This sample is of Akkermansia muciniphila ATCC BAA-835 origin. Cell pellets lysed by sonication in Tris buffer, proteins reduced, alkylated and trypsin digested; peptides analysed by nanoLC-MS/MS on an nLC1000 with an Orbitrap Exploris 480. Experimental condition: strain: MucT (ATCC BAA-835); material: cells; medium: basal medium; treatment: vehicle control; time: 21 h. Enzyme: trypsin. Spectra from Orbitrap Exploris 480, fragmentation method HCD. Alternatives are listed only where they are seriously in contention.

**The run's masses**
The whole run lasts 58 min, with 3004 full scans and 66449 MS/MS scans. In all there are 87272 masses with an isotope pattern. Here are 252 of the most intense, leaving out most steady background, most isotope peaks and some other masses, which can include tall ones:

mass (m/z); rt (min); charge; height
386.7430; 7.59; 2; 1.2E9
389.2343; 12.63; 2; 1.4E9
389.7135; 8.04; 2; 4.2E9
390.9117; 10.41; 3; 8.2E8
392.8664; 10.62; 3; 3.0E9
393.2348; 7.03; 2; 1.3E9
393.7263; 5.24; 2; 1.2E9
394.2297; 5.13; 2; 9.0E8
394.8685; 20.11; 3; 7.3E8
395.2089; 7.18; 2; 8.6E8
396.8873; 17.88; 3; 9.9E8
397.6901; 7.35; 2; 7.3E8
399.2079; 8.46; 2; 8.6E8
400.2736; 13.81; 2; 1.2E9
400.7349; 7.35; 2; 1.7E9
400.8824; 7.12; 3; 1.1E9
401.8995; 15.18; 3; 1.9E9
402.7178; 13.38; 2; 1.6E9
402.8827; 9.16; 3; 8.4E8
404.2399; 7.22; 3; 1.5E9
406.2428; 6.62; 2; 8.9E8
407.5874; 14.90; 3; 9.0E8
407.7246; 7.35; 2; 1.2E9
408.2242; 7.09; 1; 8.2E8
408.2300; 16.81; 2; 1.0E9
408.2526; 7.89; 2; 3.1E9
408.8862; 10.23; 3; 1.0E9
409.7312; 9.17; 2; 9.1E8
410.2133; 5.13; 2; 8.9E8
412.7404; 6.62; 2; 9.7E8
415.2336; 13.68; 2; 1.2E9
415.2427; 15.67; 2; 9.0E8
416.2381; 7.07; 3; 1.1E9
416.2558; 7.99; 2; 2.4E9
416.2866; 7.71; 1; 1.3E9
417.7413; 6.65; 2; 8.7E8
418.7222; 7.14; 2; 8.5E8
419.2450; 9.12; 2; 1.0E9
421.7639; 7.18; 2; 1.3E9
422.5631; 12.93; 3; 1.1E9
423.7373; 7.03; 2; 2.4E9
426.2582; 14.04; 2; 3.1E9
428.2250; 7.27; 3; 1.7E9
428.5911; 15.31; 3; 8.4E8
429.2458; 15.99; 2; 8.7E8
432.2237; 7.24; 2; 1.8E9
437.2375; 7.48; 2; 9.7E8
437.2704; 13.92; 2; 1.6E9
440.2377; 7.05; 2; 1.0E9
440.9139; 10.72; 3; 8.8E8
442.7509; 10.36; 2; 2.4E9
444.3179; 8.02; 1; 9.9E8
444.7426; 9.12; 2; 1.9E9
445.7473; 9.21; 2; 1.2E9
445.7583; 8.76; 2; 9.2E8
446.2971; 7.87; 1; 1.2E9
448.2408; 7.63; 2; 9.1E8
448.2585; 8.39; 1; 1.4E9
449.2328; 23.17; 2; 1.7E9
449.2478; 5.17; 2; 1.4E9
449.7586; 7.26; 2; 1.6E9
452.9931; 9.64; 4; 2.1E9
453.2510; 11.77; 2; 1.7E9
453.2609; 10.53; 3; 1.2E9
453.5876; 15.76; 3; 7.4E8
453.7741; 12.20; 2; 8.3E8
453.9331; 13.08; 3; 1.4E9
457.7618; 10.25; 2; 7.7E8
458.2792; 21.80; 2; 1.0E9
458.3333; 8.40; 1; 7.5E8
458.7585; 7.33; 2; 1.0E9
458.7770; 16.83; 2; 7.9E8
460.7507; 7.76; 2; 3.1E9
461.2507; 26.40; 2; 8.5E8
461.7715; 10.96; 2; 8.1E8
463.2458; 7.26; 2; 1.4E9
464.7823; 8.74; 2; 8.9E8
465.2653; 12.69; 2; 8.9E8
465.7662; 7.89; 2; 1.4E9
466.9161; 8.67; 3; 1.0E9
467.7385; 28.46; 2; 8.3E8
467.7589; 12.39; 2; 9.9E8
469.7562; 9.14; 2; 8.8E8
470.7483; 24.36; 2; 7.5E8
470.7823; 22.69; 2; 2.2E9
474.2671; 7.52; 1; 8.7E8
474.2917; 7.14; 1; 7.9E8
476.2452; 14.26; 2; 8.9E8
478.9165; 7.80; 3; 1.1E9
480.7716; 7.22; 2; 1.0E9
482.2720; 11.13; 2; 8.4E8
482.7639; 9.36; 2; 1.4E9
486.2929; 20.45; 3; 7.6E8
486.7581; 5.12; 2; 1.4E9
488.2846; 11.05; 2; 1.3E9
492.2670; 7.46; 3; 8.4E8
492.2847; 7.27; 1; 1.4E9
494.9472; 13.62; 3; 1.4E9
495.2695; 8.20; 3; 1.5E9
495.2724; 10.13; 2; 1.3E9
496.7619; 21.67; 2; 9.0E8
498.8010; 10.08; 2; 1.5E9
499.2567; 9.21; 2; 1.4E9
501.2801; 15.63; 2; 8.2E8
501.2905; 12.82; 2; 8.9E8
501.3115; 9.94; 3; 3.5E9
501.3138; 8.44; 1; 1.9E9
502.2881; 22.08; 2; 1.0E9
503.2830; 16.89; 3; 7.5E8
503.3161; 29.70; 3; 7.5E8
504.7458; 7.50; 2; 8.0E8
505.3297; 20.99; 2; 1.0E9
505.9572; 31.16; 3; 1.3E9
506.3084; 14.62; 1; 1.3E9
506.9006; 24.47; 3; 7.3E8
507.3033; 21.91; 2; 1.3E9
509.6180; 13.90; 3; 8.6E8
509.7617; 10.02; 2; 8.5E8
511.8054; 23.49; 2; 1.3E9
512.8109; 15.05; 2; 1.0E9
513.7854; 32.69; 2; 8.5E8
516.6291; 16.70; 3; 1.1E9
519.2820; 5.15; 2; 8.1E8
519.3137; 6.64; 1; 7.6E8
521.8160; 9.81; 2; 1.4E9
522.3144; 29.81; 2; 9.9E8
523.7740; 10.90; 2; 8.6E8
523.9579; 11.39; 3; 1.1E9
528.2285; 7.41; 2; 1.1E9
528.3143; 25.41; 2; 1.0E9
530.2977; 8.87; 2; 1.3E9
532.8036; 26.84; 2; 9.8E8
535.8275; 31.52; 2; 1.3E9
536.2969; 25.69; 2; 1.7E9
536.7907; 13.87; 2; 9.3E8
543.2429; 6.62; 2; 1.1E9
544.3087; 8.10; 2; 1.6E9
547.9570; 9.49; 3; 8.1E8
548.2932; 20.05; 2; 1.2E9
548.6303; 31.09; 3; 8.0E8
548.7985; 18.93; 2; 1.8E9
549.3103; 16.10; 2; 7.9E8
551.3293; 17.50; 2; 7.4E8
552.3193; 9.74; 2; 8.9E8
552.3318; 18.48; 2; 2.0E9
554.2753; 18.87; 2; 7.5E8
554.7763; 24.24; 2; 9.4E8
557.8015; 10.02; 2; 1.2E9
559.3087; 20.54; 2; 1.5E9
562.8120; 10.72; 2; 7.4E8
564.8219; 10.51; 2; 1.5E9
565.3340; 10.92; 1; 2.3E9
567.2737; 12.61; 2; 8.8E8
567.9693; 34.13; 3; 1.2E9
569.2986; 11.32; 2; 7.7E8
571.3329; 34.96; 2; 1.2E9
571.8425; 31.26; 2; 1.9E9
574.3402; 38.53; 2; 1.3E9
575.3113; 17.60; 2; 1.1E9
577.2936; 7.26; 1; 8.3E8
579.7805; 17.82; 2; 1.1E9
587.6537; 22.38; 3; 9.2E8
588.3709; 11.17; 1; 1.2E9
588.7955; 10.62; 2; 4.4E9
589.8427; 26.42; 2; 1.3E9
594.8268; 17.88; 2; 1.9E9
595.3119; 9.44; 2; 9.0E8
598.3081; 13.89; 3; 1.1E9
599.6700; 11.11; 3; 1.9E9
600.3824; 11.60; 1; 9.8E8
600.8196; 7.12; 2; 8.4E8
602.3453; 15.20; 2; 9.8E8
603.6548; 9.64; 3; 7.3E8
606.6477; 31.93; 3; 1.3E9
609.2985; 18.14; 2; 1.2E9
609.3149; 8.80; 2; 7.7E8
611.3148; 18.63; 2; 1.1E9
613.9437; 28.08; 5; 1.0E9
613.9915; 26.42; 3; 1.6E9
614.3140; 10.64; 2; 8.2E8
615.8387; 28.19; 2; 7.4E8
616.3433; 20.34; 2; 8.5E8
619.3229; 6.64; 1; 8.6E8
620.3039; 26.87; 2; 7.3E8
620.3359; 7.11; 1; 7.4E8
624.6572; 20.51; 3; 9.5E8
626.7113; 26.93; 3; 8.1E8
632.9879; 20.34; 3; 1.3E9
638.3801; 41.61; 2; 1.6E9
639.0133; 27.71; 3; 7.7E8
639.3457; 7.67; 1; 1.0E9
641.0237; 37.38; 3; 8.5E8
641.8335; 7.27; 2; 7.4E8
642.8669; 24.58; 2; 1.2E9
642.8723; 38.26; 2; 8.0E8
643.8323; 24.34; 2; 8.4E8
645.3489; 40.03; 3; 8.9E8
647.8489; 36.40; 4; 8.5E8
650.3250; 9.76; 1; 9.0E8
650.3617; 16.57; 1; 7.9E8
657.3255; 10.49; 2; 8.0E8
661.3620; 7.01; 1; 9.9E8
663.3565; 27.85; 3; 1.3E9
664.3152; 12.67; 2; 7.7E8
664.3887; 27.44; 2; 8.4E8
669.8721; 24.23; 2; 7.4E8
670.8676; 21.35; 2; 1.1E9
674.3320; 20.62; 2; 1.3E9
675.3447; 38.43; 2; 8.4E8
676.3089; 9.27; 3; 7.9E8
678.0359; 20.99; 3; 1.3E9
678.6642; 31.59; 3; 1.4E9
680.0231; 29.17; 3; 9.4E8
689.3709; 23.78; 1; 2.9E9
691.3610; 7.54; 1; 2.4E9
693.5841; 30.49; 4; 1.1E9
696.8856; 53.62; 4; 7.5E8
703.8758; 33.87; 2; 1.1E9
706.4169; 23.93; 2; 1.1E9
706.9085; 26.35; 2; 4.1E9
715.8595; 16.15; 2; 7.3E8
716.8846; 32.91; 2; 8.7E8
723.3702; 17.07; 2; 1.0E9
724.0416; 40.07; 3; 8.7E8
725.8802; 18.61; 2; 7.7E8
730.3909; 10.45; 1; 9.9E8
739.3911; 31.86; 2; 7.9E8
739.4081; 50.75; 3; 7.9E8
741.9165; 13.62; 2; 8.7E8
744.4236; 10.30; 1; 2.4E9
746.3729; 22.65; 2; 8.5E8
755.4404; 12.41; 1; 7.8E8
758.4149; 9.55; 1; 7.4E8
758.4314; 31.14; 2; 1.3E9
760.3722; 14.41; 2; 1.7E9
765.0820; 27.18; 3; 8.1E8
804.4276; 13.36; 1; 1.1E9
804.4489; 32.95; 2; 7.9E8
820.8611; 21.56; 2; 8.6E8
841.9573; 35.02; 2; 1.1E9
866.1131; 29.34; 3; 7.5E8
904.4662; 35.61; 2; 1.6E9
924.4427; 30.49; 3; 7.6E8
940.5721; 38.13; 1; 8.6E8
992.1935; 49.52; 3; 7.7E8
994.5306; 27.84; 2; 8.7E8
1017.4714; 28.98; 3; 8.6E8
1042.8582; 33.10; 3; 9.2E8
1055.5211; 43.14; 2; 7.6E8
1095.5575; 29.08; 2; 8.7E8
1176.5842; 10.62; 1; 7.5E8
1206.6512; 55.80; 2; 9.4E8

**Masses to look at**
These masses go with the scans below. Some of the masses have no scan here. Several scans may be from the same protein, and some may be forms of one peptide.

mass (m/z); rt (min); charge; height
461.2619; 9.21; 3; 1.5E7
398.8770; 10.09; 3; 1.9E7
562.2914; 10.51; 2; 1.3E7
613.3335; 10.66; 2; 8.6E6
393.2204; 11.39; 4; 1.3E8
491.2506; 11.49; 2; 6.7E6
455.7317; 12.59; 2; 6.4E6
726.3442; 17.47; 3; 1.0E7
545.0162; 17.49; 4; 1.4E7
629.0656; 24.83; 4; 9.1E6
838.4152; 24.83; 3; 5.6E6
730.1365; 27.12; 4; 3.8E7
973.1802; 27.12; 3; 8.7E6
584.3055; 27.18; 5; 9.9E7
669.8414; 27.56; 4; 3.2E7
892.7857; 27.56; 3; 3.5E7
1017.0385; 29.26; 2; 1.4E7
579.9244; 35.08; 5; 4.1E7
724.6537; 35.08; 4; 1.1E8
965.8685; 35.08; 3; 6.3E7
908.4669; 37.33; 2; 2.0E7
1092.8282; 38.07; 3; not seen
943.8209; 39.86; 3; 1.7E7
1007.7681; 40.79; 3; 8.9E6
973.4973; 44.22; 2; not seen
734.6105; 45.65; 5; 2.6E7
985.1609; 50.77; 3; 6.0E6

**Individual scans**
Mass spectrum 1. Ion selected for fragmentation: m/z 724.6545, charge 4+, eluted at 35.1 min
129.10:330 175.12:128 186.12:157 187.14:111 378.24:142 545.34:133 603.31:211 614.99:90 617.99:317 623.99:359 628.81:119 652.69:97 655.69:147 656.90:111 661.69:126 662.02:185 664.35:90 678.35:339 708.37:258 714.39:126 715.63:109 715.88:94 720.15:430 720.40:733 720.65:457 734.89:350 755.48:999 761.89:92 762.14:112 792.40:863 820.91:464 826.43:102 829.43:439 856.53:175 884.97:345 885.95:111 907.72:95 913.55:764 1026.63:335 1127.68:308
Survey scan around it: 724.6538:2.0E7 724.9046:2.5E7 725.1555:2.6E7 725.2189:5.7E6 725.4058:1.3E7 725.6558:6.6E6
Annotated peaks:
* 175.12 = y1
* 186.12 = internal-GK
* 378.24 = y7²⁺
* 545.34 = y5
* 623.99 = b17³⁺
* 656.90 = y13²⁺
* 661.69 = b18³⁺
* 662.02 = b18³⁺ isotope
* 678.35 = b12²⁺
* 720.15 = parent-H2O⁴⁺
* 720.40 = parent-NH3⁴⁺
* 720.65 = parent-NH3⁴⁺ isotope
* 734.89 = b13²⁺
* 755.48 = y7
* 792.40 = b14²⁺
* 820.91 = b15²⁺
* 856.53 = y8
* 884.97 = b16²⁺
* 913.55 = y9
* 1026.63 = y10
* 1127.68 = y11
Proposed sequence: REEDRAEILSGVLDGKTLGTPIAISVR, probability 90%

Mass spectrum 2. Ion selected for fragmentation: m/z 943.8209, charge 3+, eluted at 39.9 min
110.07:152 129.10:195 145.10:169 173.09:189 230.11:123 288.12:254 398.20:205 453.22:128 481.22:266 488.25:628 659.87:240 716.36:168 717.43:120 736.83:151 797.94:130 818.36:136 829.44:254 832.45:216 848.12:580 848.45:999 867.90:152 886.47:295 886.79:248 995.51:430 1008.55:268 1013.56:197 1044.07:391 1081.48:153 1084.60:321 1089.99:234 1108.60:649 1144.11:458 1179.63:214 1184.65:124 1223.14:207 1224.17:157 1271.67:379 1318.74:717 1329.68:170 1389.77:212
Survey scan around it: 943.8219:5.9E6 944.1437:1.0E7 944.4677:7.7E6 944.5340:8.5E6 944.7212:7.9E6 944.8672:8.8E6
Annotated peaks:
* 129.10 = y1-H2O
* 145.10 = a2
* 173.09 = b2
* 230.11 = internal-SAA
* 288.12 = b3
* 1008.55 = y20²⁺
* 1044.07 = y21²⁺
* 1108.60 = y22²⁺
* 1144.11 = y23²⁺
* 1179.63 = y24²⁺
* 1223.14 = y25²⁺
* 1271.67 = y26²⁺
Proposed sequence: TADPSAAEAMIAAIKEARDSGNSLGGVVK, probability 75% / TADPSAAEAM[+15.9949]IAAIKEARDAGNSLGGVVK, probability 15%

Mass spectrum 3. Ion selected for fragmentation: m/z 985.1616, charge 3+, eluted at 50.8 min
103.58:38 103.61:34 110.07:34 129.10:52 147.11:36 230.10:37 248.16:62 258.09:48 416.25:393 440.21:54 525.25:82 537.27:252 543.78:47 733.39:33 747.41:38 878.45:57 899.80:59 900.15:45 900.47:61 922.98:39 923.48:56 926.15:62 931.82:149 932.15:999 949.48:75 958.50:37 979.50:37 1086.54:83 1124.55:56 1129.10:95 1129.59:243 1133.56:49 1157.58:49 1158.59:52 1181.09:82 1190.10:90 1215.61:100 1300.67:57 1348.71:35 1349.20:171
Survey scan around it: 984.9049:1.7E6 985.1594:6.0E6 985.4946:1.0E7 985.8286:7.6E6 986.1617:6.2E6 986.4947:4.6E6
Annotated peaks:
* 110.07 = immonium H
* 129.10 = y1-H2O
* 147.11 = y1
* 230.10 = a3
* 248.16 = y2
* 258.09 = b3
* 416.25 = y4
* 440.21 = internal-PGLGD
* 525.25 = b6
* 537.27 = internal-PPGLGD
* 543.78 = y10²⁺
* 747.41 = y7
* 878.45 = y8
* 931.82 = y27³⁺
* 949.48 = y9
* 1086.54 = y10
* 1157.58 = y11
* 1158.59 = y11 isotope
Proposed sequence: GCPPGLGDPVFDKLDATLAHAMMSIPATK, probability 90%

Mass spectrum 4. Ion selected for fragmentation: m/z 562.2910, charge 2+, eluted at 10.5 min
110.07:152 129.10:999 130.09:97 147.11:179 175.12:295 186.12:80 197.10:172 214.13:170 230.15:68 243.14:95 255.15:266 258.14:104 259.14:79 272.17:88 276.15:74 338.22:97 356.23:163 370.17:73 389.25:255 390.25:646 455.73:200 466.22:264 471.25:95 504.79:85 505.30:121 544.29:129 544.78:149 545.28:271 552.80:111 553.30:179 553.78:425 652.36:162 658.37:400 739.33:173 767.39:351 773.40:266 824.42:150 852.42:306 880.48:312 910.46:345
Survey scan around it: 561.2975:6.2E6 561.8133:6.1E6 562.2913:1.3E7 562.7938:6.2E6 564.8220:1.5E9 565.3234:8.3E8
Annotated peaks:
* 110.07 = immonium H
* 175.12 = y1
* 197.10 = b2-NH3
* 214.13 = b2
* 255.15 = y2-NH3
* 272.17 = y2
* 370.17 = b7²⁺
* 455.73 = y8²⁺
* 466.22 = b4
* 553.78 = parent-NH3²⁺
* 658.37 = y6
* 739.33 = b7
* 773.40 = y7
* 824.42 = a8
* 852.42 = b8
* 910.46 = y8
Proposed sequence: GRHDACVLPR, probability 99%

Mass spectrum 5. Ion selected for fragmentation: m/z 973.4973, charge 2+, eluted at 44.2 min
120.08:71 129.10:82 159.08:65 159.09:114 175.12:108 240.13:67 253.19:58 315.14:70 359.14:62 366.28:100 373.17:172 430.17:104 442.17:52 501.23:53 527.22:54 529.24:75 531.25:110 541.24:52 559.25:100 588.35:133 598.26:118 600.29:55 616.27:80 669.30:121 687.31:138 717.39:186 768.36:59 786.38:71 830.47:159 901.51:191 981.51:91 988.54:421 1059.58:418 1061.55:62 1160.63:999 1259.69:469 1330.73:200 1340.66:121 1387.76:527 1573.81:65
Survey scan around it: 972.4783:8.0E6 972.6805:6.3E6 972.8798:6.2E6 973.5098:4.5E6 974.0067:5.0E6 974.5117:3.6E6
Annotated peaks:
* 159.08 = b2
* 159.09 = immonium W
* 175.12 = y1
* 240.13 = b3-H2O
* 315.14 = internal-WGA
* 359.14 = internal-DWG
* 373.17 = b4
* 430.17 = internal-DWGA
* 531.25 = a5
* 541.24 = b5-H2O
* 559.25 = b5
* 588.35 = y5
* 598.26 = b6-H2O
* 616.27 = b6
* 669.30 = b7-H2O
* 687.31 = b7
* 717.39 = y6
* 768.36 = b8-H2O
* 786.38 = b8
* 830.47 = y7
* 901.51 = y8
* 988.54 = y9
* 1059.58 = y10
* 1160.63 = y11
* 1259.69 = y12
* 1330.73 = y13
* 1340.66 = b14-H2O
* 1387.76 = y14
Proposed sequence: ASVDWGAVTASAIESNIVR, probability 90%

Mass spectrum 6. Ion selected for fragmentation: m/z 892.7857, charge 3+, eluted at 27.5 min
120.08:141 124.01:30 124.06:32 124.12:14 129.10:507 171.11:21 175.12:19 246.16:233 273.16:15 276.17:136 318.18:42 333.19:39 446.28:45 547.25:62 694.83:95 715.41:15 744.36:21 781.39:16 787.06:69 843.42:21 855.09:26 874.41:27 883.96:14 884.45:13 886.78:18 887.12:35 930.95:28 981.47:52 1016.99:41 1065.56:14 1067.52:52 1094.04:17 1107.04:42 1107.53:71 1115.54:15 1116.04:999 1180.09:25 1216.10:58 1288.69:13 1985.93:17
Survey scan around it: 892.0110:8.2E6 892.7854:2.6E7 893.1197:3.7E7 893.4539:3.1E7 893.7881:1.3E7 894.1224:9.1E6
Annotated peaks:
* 120.08 = immonium F
* 171.11 = b2
* 175.12 = y1
* 246.16 = y2
* 276.17 = internal-FK
* 318.18 = b3
* 333.19 = internal-GFK
* 446.28 = b4
* 547.25 = y5
* 694.83 = y12²⁺
* 715.41 = b7
* 787.06 = y21³⁺
* 855.09 = y23³⁺
* 874.41 = y15²⁺
* 886.78 = parent-H2O³⁺
* 887.12 = parent-NH3³⁺
* 930.95 = y16²⁺
* 981.47 = y17²⁺
* 1016.99 = y18²⁺
* 1065.56 = b19²⁺
* 1067.52 = y19²⁺
* 1107.04 = y20-H2O²⁺
* 1107.53 = y20-NH3²⁺
* 1116.04 = y20²⁺
* 1180.09 = y21²⁺
* 1216.10 = b22²⁺
* 1288.69 = b12
Proposed sequence: IGFKPTATLMIDQQTVNRDGEDAR, probability 99%

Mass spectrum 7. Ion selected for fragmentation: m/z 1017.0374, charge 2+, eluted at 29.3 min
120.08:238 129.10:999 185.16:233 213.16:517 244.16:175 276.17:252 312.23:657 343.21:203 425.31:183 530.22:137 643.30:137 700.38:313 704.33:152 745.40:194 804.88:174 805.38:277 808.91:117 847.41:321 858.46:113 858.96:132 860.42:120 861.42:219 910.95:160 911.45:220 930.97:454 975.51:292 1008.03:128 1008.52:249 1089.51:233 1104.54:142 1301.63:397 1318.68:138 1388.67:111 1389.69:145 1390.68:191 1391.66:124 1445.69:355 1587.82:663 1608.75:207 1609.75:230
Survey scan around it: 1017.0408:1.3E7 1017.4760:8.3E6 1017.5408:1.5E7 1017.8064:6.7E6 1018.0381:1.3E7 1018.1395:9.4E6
Annotated peaks:
* 120.08 = immonium F
* 745.40 = y6
* 858.46 = y15²⁺
* 858.96 = y15²⁺ isotope
* 860.42 = y7
* 1008.03 = parent-H2O²⁺
* 1008.52 = parent-NH3²⁺
* 1104.54 = y9
* 1318.68 = y11
* 1587.82 = y14
Proposed sequence: IGFKPTATLMIDQQTVNR, probability 90%
Likely also present: VIVIYGSPNDKPFMEPAR/2 at m/z 1017.03, with b2 213.16, b3 312.23, y3 343.21, b4 425.31, y7 847.41, y8 975.51, y11 1301.63, y12 1388.67, y13 1445.69, y14 1608.75

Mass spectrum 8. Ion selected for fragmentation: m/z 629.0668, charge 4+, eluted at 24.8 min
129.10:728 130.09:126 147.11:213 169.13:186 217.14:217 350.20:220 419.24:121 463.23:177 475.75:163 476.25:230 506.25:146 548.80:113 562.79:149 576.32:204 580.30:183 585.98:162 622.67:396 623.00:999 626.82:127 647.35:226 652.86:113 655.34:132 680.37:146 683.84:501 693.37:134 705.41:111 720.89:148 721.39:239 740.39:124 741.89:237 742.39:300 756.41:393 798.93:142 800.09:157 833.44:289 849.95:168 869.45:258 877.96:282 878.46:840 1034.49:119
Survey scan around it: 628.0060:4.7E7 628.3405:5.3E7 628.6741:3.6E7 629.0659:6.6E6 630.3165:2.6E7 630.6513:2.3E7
Annotated peaks:
* 419.24 = y3
* 506.25 = b10²⁺
* 562.79 = b11²⁺
* 626.82 = b12²⁺
* 647.35 = y5
* 683.84 = b14²⁺
* 740.39 = b15²⁺
* 1034.49 = y9
Proposed sequence: VRTTTNHSGGIQGGISNGEDILMR, probability 90%

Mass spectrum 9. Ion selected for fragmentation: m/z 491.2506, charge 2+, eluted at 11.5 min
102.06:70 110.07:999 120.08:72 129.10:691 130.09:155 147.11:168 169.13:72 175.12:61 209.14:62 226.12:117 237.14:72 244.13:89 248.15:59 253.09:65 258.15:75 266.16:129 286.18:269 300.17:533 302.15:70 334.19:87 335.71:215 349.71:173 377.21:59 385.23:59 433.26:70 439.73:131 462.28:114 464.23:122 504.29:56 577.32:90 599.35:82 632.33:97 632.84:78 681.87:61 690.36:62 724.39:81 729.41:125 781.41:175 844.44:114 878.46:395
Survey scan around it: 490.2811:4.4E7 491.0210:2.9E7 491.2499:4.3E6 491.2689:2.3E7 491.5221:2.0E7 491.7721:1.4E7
Annotated peaks:
* 110.07 = immonium H
* 175.12 = y1
* 253.09 = b2
* 729.41 = y6
* 844.44 = y7
Proposed sequence: HDAC[+71.0371]VLPR, probability 35%

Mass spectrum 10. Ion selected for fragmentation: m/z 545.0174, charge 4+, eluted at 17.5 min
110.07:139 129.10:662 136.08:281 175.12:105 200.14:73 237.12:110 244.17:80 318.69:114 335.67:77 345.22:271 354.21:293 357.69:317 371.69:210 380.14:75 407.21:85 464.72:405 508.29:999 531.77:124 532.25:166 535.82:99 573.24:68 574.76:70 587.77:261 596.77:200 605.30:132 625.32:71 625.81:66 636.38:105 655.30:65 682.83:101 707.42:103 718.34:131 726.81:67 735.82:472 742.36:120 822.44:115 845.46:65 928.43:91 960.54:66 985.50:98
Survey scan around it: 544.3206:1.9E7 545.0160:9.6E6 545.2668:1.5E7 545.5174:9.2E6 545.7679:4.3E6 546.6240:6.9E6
Annotated peaks:
* 110.07 = immonium H
* 136.08 = immonium Y
* 175.12 = y1
* 200.14 = internal-AK
* 237.12 = a2
* 318.69 = y5²⁺
* 345.22 = y3
* 354.21 = y6²⁺
* 371.69 = b6²⁺
* 380.14 = internal-DYT
* 407.21 = b7²⁺
* 464.72 = b8²⁺
* 508.29 = y4
* 587.77 = b10-H2O²⁺
* 596.77 = b10²⁺
* 605.30 = b5
* 625.32 = y10²⁺
* 636.38 = y5
* 682.83 = y11²⁺
* 707.42 = y6
* 718.34 = y12²⁺
* 726.81 = b12-H2O²⁺
* 735.82 = b12²⁺
* 742.36 = b6
* 822.44 = y7
* 928.43 = b8
* 985.50 = y8
Proposed sequence: TYRPSHADYTYDAKYGIR, probability 99%

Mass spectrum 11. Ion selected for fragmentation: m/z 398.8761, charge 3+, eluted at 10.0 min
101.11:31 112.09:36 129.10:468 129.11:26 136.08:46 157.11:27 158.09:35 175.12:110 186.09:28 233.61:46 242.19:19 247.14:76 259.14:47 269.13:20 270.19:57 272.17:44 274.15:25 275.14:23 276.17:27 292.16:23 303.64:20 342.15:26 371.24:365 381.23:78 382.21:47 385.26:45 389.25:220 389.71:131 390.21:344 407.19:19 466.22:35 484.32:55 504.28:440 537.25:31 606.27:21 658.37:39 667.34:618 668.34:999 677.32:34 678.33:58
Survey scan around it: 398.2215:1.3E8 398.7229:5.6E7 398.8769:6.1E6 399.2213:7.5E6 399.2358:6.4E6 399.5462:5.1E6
Annotated peaks:
* 112.09 = immonium R-NH3
* 129.11 = immonium R
* 157.11 = y1-H2O
* 158.09 = y1-NH3
* 175.12 = y1
* 233.61 = b4²⁺
* 269.13 = b5²⁺
* 272.17 = y2
* 385.26 = y3
* 466.22 = b4
* 484.32 = y4
* 537.25 = b5
* 658.37 = y5
Proposed sequence: GRHDAC[+71.0371]VLPR, probability 40%

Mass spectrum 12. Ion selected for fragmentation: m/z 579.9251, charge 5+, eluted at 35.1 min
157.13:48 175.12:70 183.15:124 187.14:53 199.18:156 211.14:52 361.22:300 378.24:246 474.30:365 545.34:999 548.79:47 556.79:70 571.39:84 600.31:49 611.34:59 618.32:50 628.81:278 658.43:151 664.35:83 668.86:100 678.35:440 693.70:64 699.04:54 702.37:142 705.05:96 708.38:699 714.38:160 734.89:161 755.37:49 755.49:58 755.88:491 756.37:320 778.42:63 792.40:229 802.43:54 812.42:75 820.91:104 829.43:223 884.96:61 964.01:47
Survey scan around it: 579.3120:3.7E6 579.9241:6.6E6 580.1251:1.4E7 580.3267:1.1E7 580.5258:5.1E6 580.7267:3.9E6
The same neutral mass as scan 1, in a different charge state and at about the same time. Shared peaks include that scan's b12²⁺, b13²⁺, b14²⁺, b15²⁺, b16²⁺, y1, y5 and y7²⁺.
Annotated peaks:
* 175.12 = y1
* 183.15 = internal-PI-CO
* 211.14 = internal-PI
* 361.22 = y3
* 378.24 = y7²⁺
* 474.30 = y4
* 545.34 = y5
* 556.79 = b9²⁺
* 600.31 = b10²⁺
* 628.81 = b11²⁺
* 658.43 = y6
* 678.35 = b12²⁺
* 714.38 = b20³⁺
* 734.89 = b13²⁺
* 792.40 = b14²⁺
* 820.91 = b15²⁺
* 884.96 = b16²⁺
Proposed sequence: REEDRAEILSGVLDGKTLGTPIAISVR, probability 99%

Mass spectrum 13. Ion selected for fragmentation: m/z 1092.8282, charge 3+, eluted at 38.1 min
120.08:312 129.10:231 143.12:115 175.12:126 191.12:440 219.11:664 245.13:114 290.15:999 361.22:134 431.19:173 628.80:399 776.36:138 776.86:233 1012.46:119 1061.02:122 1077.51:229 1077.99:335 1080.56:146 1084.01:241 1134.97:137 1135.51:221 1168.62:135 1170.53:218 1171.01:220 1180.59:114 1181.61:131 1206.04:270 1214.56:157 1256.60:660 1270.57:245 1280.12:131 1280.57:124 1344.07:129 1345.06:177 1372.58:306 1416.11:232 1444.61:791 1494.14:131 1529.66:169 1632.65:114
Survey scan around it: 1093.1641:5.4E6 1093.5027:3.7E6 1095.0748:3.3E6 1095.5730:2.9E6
Annotated peaks:
* 120.08 = immonium F
* 175.12 = y1
* 191.12 = a2
* 219.11 = b2
* 245.13 = internal-PF
* 290.15 = b3
* 628.80 = y10²⁺
* 1077.51 = y18²⁺
* 1170.53 = y20²⁺
* 1206.04 = y21²⁺
* 1256.60 = y10
* 1270.57 = y22²⁺
* 1344.07 = b25²⁺
* 1372.58 = b26²⁺
* 1416.11 = y25²⁺
* 1444.61 = y26²⁺
* 1494.14 = y27²⁺
* 1529.66 = y28²⁺
Proposed sequence: AFAVGSGFEAADMTGLEHNDPFYMQGCRVR, probability 90%

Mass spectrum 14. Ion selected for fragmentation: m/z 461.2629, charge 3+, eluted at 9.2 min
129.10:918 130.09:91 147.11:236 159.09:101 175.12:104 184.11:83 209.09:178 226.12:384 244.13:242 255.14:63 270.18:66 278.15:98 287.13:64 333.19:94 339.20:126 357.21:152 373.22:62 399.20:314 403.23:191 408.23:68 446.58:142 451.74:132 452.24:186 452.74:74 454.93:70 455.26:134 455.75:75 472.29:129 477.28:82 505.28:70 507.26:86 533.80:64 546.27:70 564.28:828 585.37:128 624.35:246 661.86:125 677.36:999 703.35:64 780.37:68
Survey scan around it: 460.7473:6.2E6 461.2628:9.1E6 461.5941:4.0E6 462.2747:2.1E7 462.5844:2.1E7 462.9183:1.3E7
Annotated peaks:
* 175.12 = y1
* 255.14 = y2-NH3
* 373.22 = y3
* 399.20 = b7²⁺
* 455.26 = parent-H2O³⁺
* 455.75 = b8²⁺
* 472.29 = y4
* 505.28 = b9²⁺
* 585.37 = y5
* 780.37 = b7-NH3
Proposed sequence: RRPGQSDIVTPR, probability 90%

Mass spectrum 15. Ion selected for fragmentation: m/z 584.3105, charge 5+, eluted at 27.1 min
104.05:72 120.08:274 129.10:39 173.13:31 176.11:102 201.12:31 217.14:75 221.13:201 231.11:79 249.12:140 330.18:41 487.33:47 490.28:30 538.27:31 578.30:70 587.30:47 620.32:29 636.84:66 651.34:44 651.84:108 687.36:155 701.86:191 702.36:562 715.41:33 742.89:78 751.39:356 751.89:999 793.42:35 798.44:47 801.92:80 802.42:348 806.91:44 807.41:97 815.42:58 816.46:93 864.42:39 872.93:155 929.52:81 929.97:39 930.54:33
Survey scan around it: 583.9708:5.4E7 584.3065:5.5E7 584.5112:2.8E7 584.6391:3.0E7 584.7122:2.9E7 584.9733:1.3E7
Compared with scan 6, this peptide measures about 241.18 Da heavier. Recurring here: that scan's b7. Shifted by that mass, divided by the ion's charge: scan 6's y2 to 487.33 (y4 here), y12²⁺ to 815.42 (y14²⁺ here).
Annotated peaks:
* 104.05 = immonium M
* 120.08 = immonium F
* 129.10 = y1-H2O
* 487.33 = y4
* 578.30 = y10-H2O²⁺
* 587.30 = y10²⁺
* 636.84 = y11²⁺
* 687.36 = y12²⁺
* 715.41 = b7
* 751.39 = y13²⁺
* 798.44 = b8-H2O
* 806.91 = y14-NH3²⁺
* 815.42 = y14²⁺
* 816.46 = b8
* 864.42 = y15-NH3²⁺
* 872.93 = y15²⁺
Proposed sequence: IGFKPTATLMIDQQTVNRDGEDARLK, probability 90%

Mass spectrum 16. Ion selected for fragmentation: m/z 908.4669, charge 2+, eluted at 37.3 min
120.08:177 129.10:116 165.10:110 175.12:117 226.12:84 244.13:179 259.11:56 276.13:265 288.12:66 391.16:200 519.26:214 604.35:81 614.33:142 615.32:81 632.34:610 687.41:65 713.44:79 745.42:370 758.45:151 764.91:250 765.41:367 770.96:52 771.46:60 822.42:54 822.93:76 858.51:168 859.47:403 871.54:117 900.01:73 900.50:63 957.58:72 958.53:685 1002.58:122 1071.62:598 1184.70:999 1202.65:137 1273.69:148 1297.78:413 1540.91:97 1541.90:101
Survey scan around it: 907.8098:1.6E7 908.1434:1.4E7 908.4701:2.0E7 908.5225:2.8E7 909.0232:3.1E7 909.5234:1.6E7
Annotated peaks:
* 175.12 = y1
* 288.12 = b3
* 687.41 = y6
* 758.45 = y7
* 764.91 = y15²⁺
* 765.41 = y15²⁺ isotope
* 822.42 = y16²⁺
* 822.93 = y16²⁺ isotope
* 871.54 = y8
* 1002.58 = y9
* 1202.65 = y11
* 1273.69 = y12
Proposed sequence: TADPSAAEAMIAAIKEAR, probability 90%
Likely also present: FQDKILIVNLSQLER/2 at m/z 908.52, with b2 276.13, b3 391.16, b4 519.26, b5 632.34, b6 745.42, b7 858.51, b8 957.58, y8 958.53, b9 1071.62, b10 1184.70, y11 1297.78, y13 1540.91

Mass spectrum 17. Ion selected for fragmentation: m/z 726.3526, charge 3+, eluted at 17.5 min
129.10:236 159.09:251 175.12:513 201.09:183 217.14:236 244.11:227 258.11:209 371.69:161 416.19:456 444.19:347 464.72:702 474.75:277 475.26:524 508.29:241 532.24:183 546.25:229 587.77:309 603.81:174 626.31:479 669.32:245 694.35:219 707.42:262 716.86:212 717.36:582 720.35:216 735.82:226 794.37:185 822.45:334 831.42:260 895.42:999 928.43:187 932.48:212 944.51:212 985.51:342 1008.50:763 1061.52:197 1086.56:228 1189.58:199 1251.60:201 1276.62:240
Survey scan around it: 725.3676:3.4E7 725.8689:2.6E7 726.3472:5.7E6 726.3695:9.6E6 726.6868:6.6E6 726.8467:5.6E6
The same neutral mass as scan 10, at another charge and at about the same time. Recurring here: scan 10's b8, b8²⁺, b12²⁺, y1, y4, y6, y7 and y8.
Annotated peaks:
* 175.12 = y1
* 371.69 = b6²⁺
* 464.72 = b8²⁺
* 508.29 = y4
* 546.25 = b9²⁺
* 587.77 = b10-H2O²⁺
* 707.42 = y6
* 720.35 = parent-H2O³⁺
* 735.82 = b12²⁺
* 822.45 = y7
* 928.43 = b8
* 985.51 = y8
* 1086.56 = y9
Proposed sequence: TYRPSHADYTYDAKYGIR, probability 90%

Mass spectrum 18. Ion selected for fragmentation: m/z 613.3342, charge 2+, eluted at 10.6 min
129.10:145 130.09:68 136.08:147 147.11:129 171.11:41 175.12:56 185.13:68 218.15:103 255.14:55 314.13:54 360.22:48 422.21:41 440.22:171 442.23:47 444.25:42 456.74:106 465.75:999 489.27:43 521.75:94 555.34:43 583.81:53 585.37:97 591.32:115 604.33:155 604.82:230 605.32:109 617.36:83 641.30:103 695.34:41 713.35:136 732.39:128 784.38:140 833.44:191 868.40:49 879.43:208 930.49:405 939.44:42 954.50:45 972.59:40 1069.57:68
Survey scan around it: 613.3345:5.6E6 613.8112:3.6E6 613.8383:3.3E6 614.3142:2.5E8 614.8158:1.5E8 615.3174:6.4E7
Annotated peaks:
* 175.12 = y1
* 255.14 = y2-NH3
* 422.21 = b4-NH3
* 585.37 = y5
* 604.33 = parent-H2O²⁺
* 604.82 = parent-NH3²⁺
* 641.30 = b6
* 954.50 = b9
* 1069.57 = y10
Proposed sequence: RPGQSDIVTPR, probability 90%

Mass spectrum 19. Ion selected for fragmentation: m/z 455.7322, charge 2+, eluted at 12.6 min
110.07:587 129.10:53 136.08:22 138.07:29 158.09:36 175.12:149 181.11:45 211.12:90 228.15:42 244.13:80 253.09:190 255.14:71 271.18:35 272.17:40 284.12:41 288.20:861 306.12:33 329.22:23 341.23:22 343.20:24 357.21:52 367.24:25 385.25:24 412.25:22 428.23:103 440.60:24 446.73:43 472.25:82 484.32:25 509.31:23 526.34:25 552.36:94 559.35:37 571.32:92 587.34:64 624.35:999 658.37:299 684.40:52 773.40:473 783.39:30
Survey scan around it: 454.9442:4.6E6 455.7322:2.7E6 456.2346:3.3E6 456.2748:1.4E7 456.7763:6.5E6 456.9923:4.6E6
Relative to scan 4, the neutral mass is about 213.12 Da lighter. Shared peaks include that scan's y1, y2, y6 and y7. Moved by the same mass: that scan's b4 to 253.09 (b2 here).
Annotated peaks:
* 110.07 = immonium H
* 158.09 = y1-NH3
* 175.12 = y1
* 253.09 = b2
* 255.14 = y2-NH3
* 272.17 = y2
* 306.12 = b3-H2O
* 385.25 = y3
* 446.73 = parent-H2O²⁺
* 484.32 = y4
* 658.37 = y6
* 773.40 = y7
Proposed sequence: HDACVLPR, probability 99%
Likely also present: ARIPADIR/2 at m/z 456.27, with b2 228.15, y2 288.20, b3 341.23, y5 571.32, b6 624.35, y6 684.40

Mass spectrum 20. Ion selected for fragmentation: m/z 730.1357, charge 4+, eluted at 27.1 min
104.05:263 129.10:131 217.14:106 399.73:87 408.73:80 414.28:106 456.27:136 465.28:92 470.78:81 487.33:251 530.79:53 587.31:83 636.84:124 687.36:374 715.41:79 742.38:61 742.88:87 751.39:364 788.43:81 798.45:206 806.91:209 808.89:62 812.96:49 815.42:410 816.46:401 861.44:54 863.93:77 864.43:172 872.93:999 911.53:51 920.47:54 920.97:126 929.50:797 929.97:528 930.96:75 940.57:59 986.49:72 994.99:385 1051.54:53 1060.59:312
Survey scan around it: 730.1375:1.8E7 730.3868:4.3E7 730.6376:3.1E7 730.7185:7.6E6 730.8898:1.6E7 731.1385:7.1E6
The same neutral mass as scan 15, in a different charge state and at about the same time. The peaks in common include that scan's b8, y4, y10²⁺, y11²⁺, y12²⁺, y13²⁺, y14²⁺ and y15²⁺.
Annotated peaks:
* 104.05 = immonium M
* 129.10 = y1-H2O
* 399.73 = b8-H2O²⁺
* 408.73 = b8²⁺
* 456.27 = b9-H2O²⁺
* 465.28 = b9²⁺
* 487.33 = y4
* 587.31 = y10²⁺
* 636.84 = y11²⁺
* 687.36 = y12²⁺
* 715.41 = b7
* 742.38 = y13-H2O²⁺
* 742.88 = y13-NH3²⁺
* 751.39 = y13²⁺
* 788.43 = y7
* 798.45 = b8-H2O
* 806.91 = y14-NH3²⁺
* 815.42 = y14²⁺
* 816.46 = b8
* 863.93 = y15-H2O²⁺
* 864.43 = y15-NH3²⁺
* 872.93 = y15²⁺
* 911.53 = b9-H2O
* 920.47 = y16-H2O²⁺
* 920.97 = y16-NH3²⁺
* 986.49 = y17-NH3²⁺
* 994.99 = y17²⁺
* 1051.54 = y18²⁺
* 1060.59 = b10
Proposed sequence: IGFKPTATLMIDQQTVNRDGEDARLK, probability 99%

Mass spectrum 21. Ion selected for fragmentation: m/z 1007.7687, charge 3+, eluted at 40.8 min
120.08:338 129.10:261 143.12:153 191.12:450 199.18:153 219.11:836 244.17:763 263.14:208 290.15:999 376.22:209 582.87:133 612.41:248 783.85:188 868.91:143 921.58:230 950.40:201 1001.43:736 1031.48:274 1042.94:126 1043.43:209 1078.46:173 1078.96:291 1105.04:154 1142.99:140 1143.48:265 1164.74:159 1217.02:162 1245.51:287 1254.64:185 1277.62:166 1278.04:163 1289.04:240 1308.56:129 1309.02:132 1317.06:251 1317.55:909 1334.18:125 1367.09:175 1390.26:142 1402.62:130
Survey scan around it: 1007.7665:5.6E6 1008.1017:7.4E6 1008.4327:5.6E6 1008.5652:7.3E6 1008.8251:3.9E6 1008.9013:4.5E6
Compared with scan 13, this peptide measures about 255.18 Da lighter. Shared peaks include scan 13's b2 and b3. Shifted by that mass, divided by the ion's charge: that scan's y10 to 1001.43 (y8 here), y20²⁺ to 1042.94 (y18²⁺ here), y21²⁺ to 1078.46 (y19²⁺ here), y22²⁺ to 1142.99 (y20²⁺ here).
Annotated peaks:
* 120.08 = immonium F
* 191.12 = a2
* 219.11 = b2
* 290.15 = b3
* 1001.43 = y8
* 1042.94 = y18²⁺
* 1078.46 = y19²⁺
* 1078.96 = y19²⁺ isotope
* 1142.99 = y20²⁺
* 1308.56 = y24-NH3²⁺
* 1317.06 = y24²⁺
Proposed sequence: AFAVGSGFEAADMTGLEHNDPFYMQGCR, probability 90%

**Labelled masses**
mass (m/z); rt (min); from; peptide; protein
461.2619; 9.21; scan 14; RRPGQSDIVTPR; aroC
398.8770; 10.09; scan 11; GRHDAC[+71.0371]VLPR (only a guess); aroC, if the peptide is right
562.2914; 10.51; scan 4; GRHDACVLPR; aroC
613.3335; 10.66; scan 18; RPGQSDIVTPR; aroC
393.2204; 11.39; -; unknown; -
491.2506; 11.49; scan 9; HDAC[+71.0371]VLPR (only a guess); aroC, if the peptide is right
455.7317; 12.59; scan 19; HDACVLPR; aroC
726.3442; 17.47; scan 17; TYRPSHADYTYDAKYGIR; aroC
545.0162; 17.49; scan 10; TYRPSHADYTYDAKYGIR; aroC
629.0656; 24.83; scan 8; VRTTTNHSGGIQGGISNGEDILMR; aroC
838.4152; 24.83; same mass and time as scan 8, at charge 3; VRTTTNHSGGIQGGISNGEDILMR; aroC
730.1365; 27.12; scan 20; IGFKPTATLMIDQQTVNRDGEDARLK; aroC
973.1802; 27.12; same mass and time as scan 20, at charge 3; IGFKPTATLMIDQQTVNRDGEDARLK; aroC
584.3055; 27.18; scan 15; IGFKPTATLMIDQQTVNRDGEDARLK; aroC
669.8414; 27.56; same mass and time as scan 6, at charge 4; IGFKPTATLMIDQQTVNRDGEDAR; aroC
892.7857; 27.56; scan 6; IGFKPTATLMIDQQTVNRDGEDAR; aroC
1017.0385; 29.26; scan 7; IGFKPTATLMIDQQTVNR; aroC
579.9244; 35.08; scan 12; REEDRAEILSGVLDGKTLGTPIAISVR; aroC
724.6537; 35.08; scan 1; REEDRAEILSGVLDGKTLGTPIAISVR; aroC
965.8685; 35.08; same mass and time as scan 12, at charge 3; REEDRAEILSGVLDGKTLGTPIAISVR; aroC
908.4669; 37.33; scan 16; TADPSAAEAMIAAIKEAR; aroC
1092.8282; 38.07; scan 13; AFAVGSGFEAADMTGLEHNDPFYMQGCRVR; aroC
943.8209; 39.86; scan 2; TADPSAAEAMIAAIKEARDSGNSLGGVVK (uncertain); aroC, if the peptide is right
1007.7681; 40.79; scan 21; AFAVGSGFEAADMTGLEHNDPFYMQGCR; aroC
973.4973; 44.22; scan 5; ASVDWGAVTASAIESNIVR; aroC
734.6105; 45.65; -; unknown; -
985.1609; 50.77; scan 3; GCPPGLGDPVFDKLDATLAHAMMSIPATK; aroC

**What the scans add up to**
- Scans 1, 3, 4, 5, 6, 7, 8, 10, 12, 13, 14, 15, 16, 17, 18, 19, 20 and 21: 15 peptides of Chorismate synthase (aroC, B2UNJ5). These scans cover residues 47-85, 100-117, 165-201, 217-323 and 326-335 of its 361 residues. Scans 2, 9 and 11 may belong here too.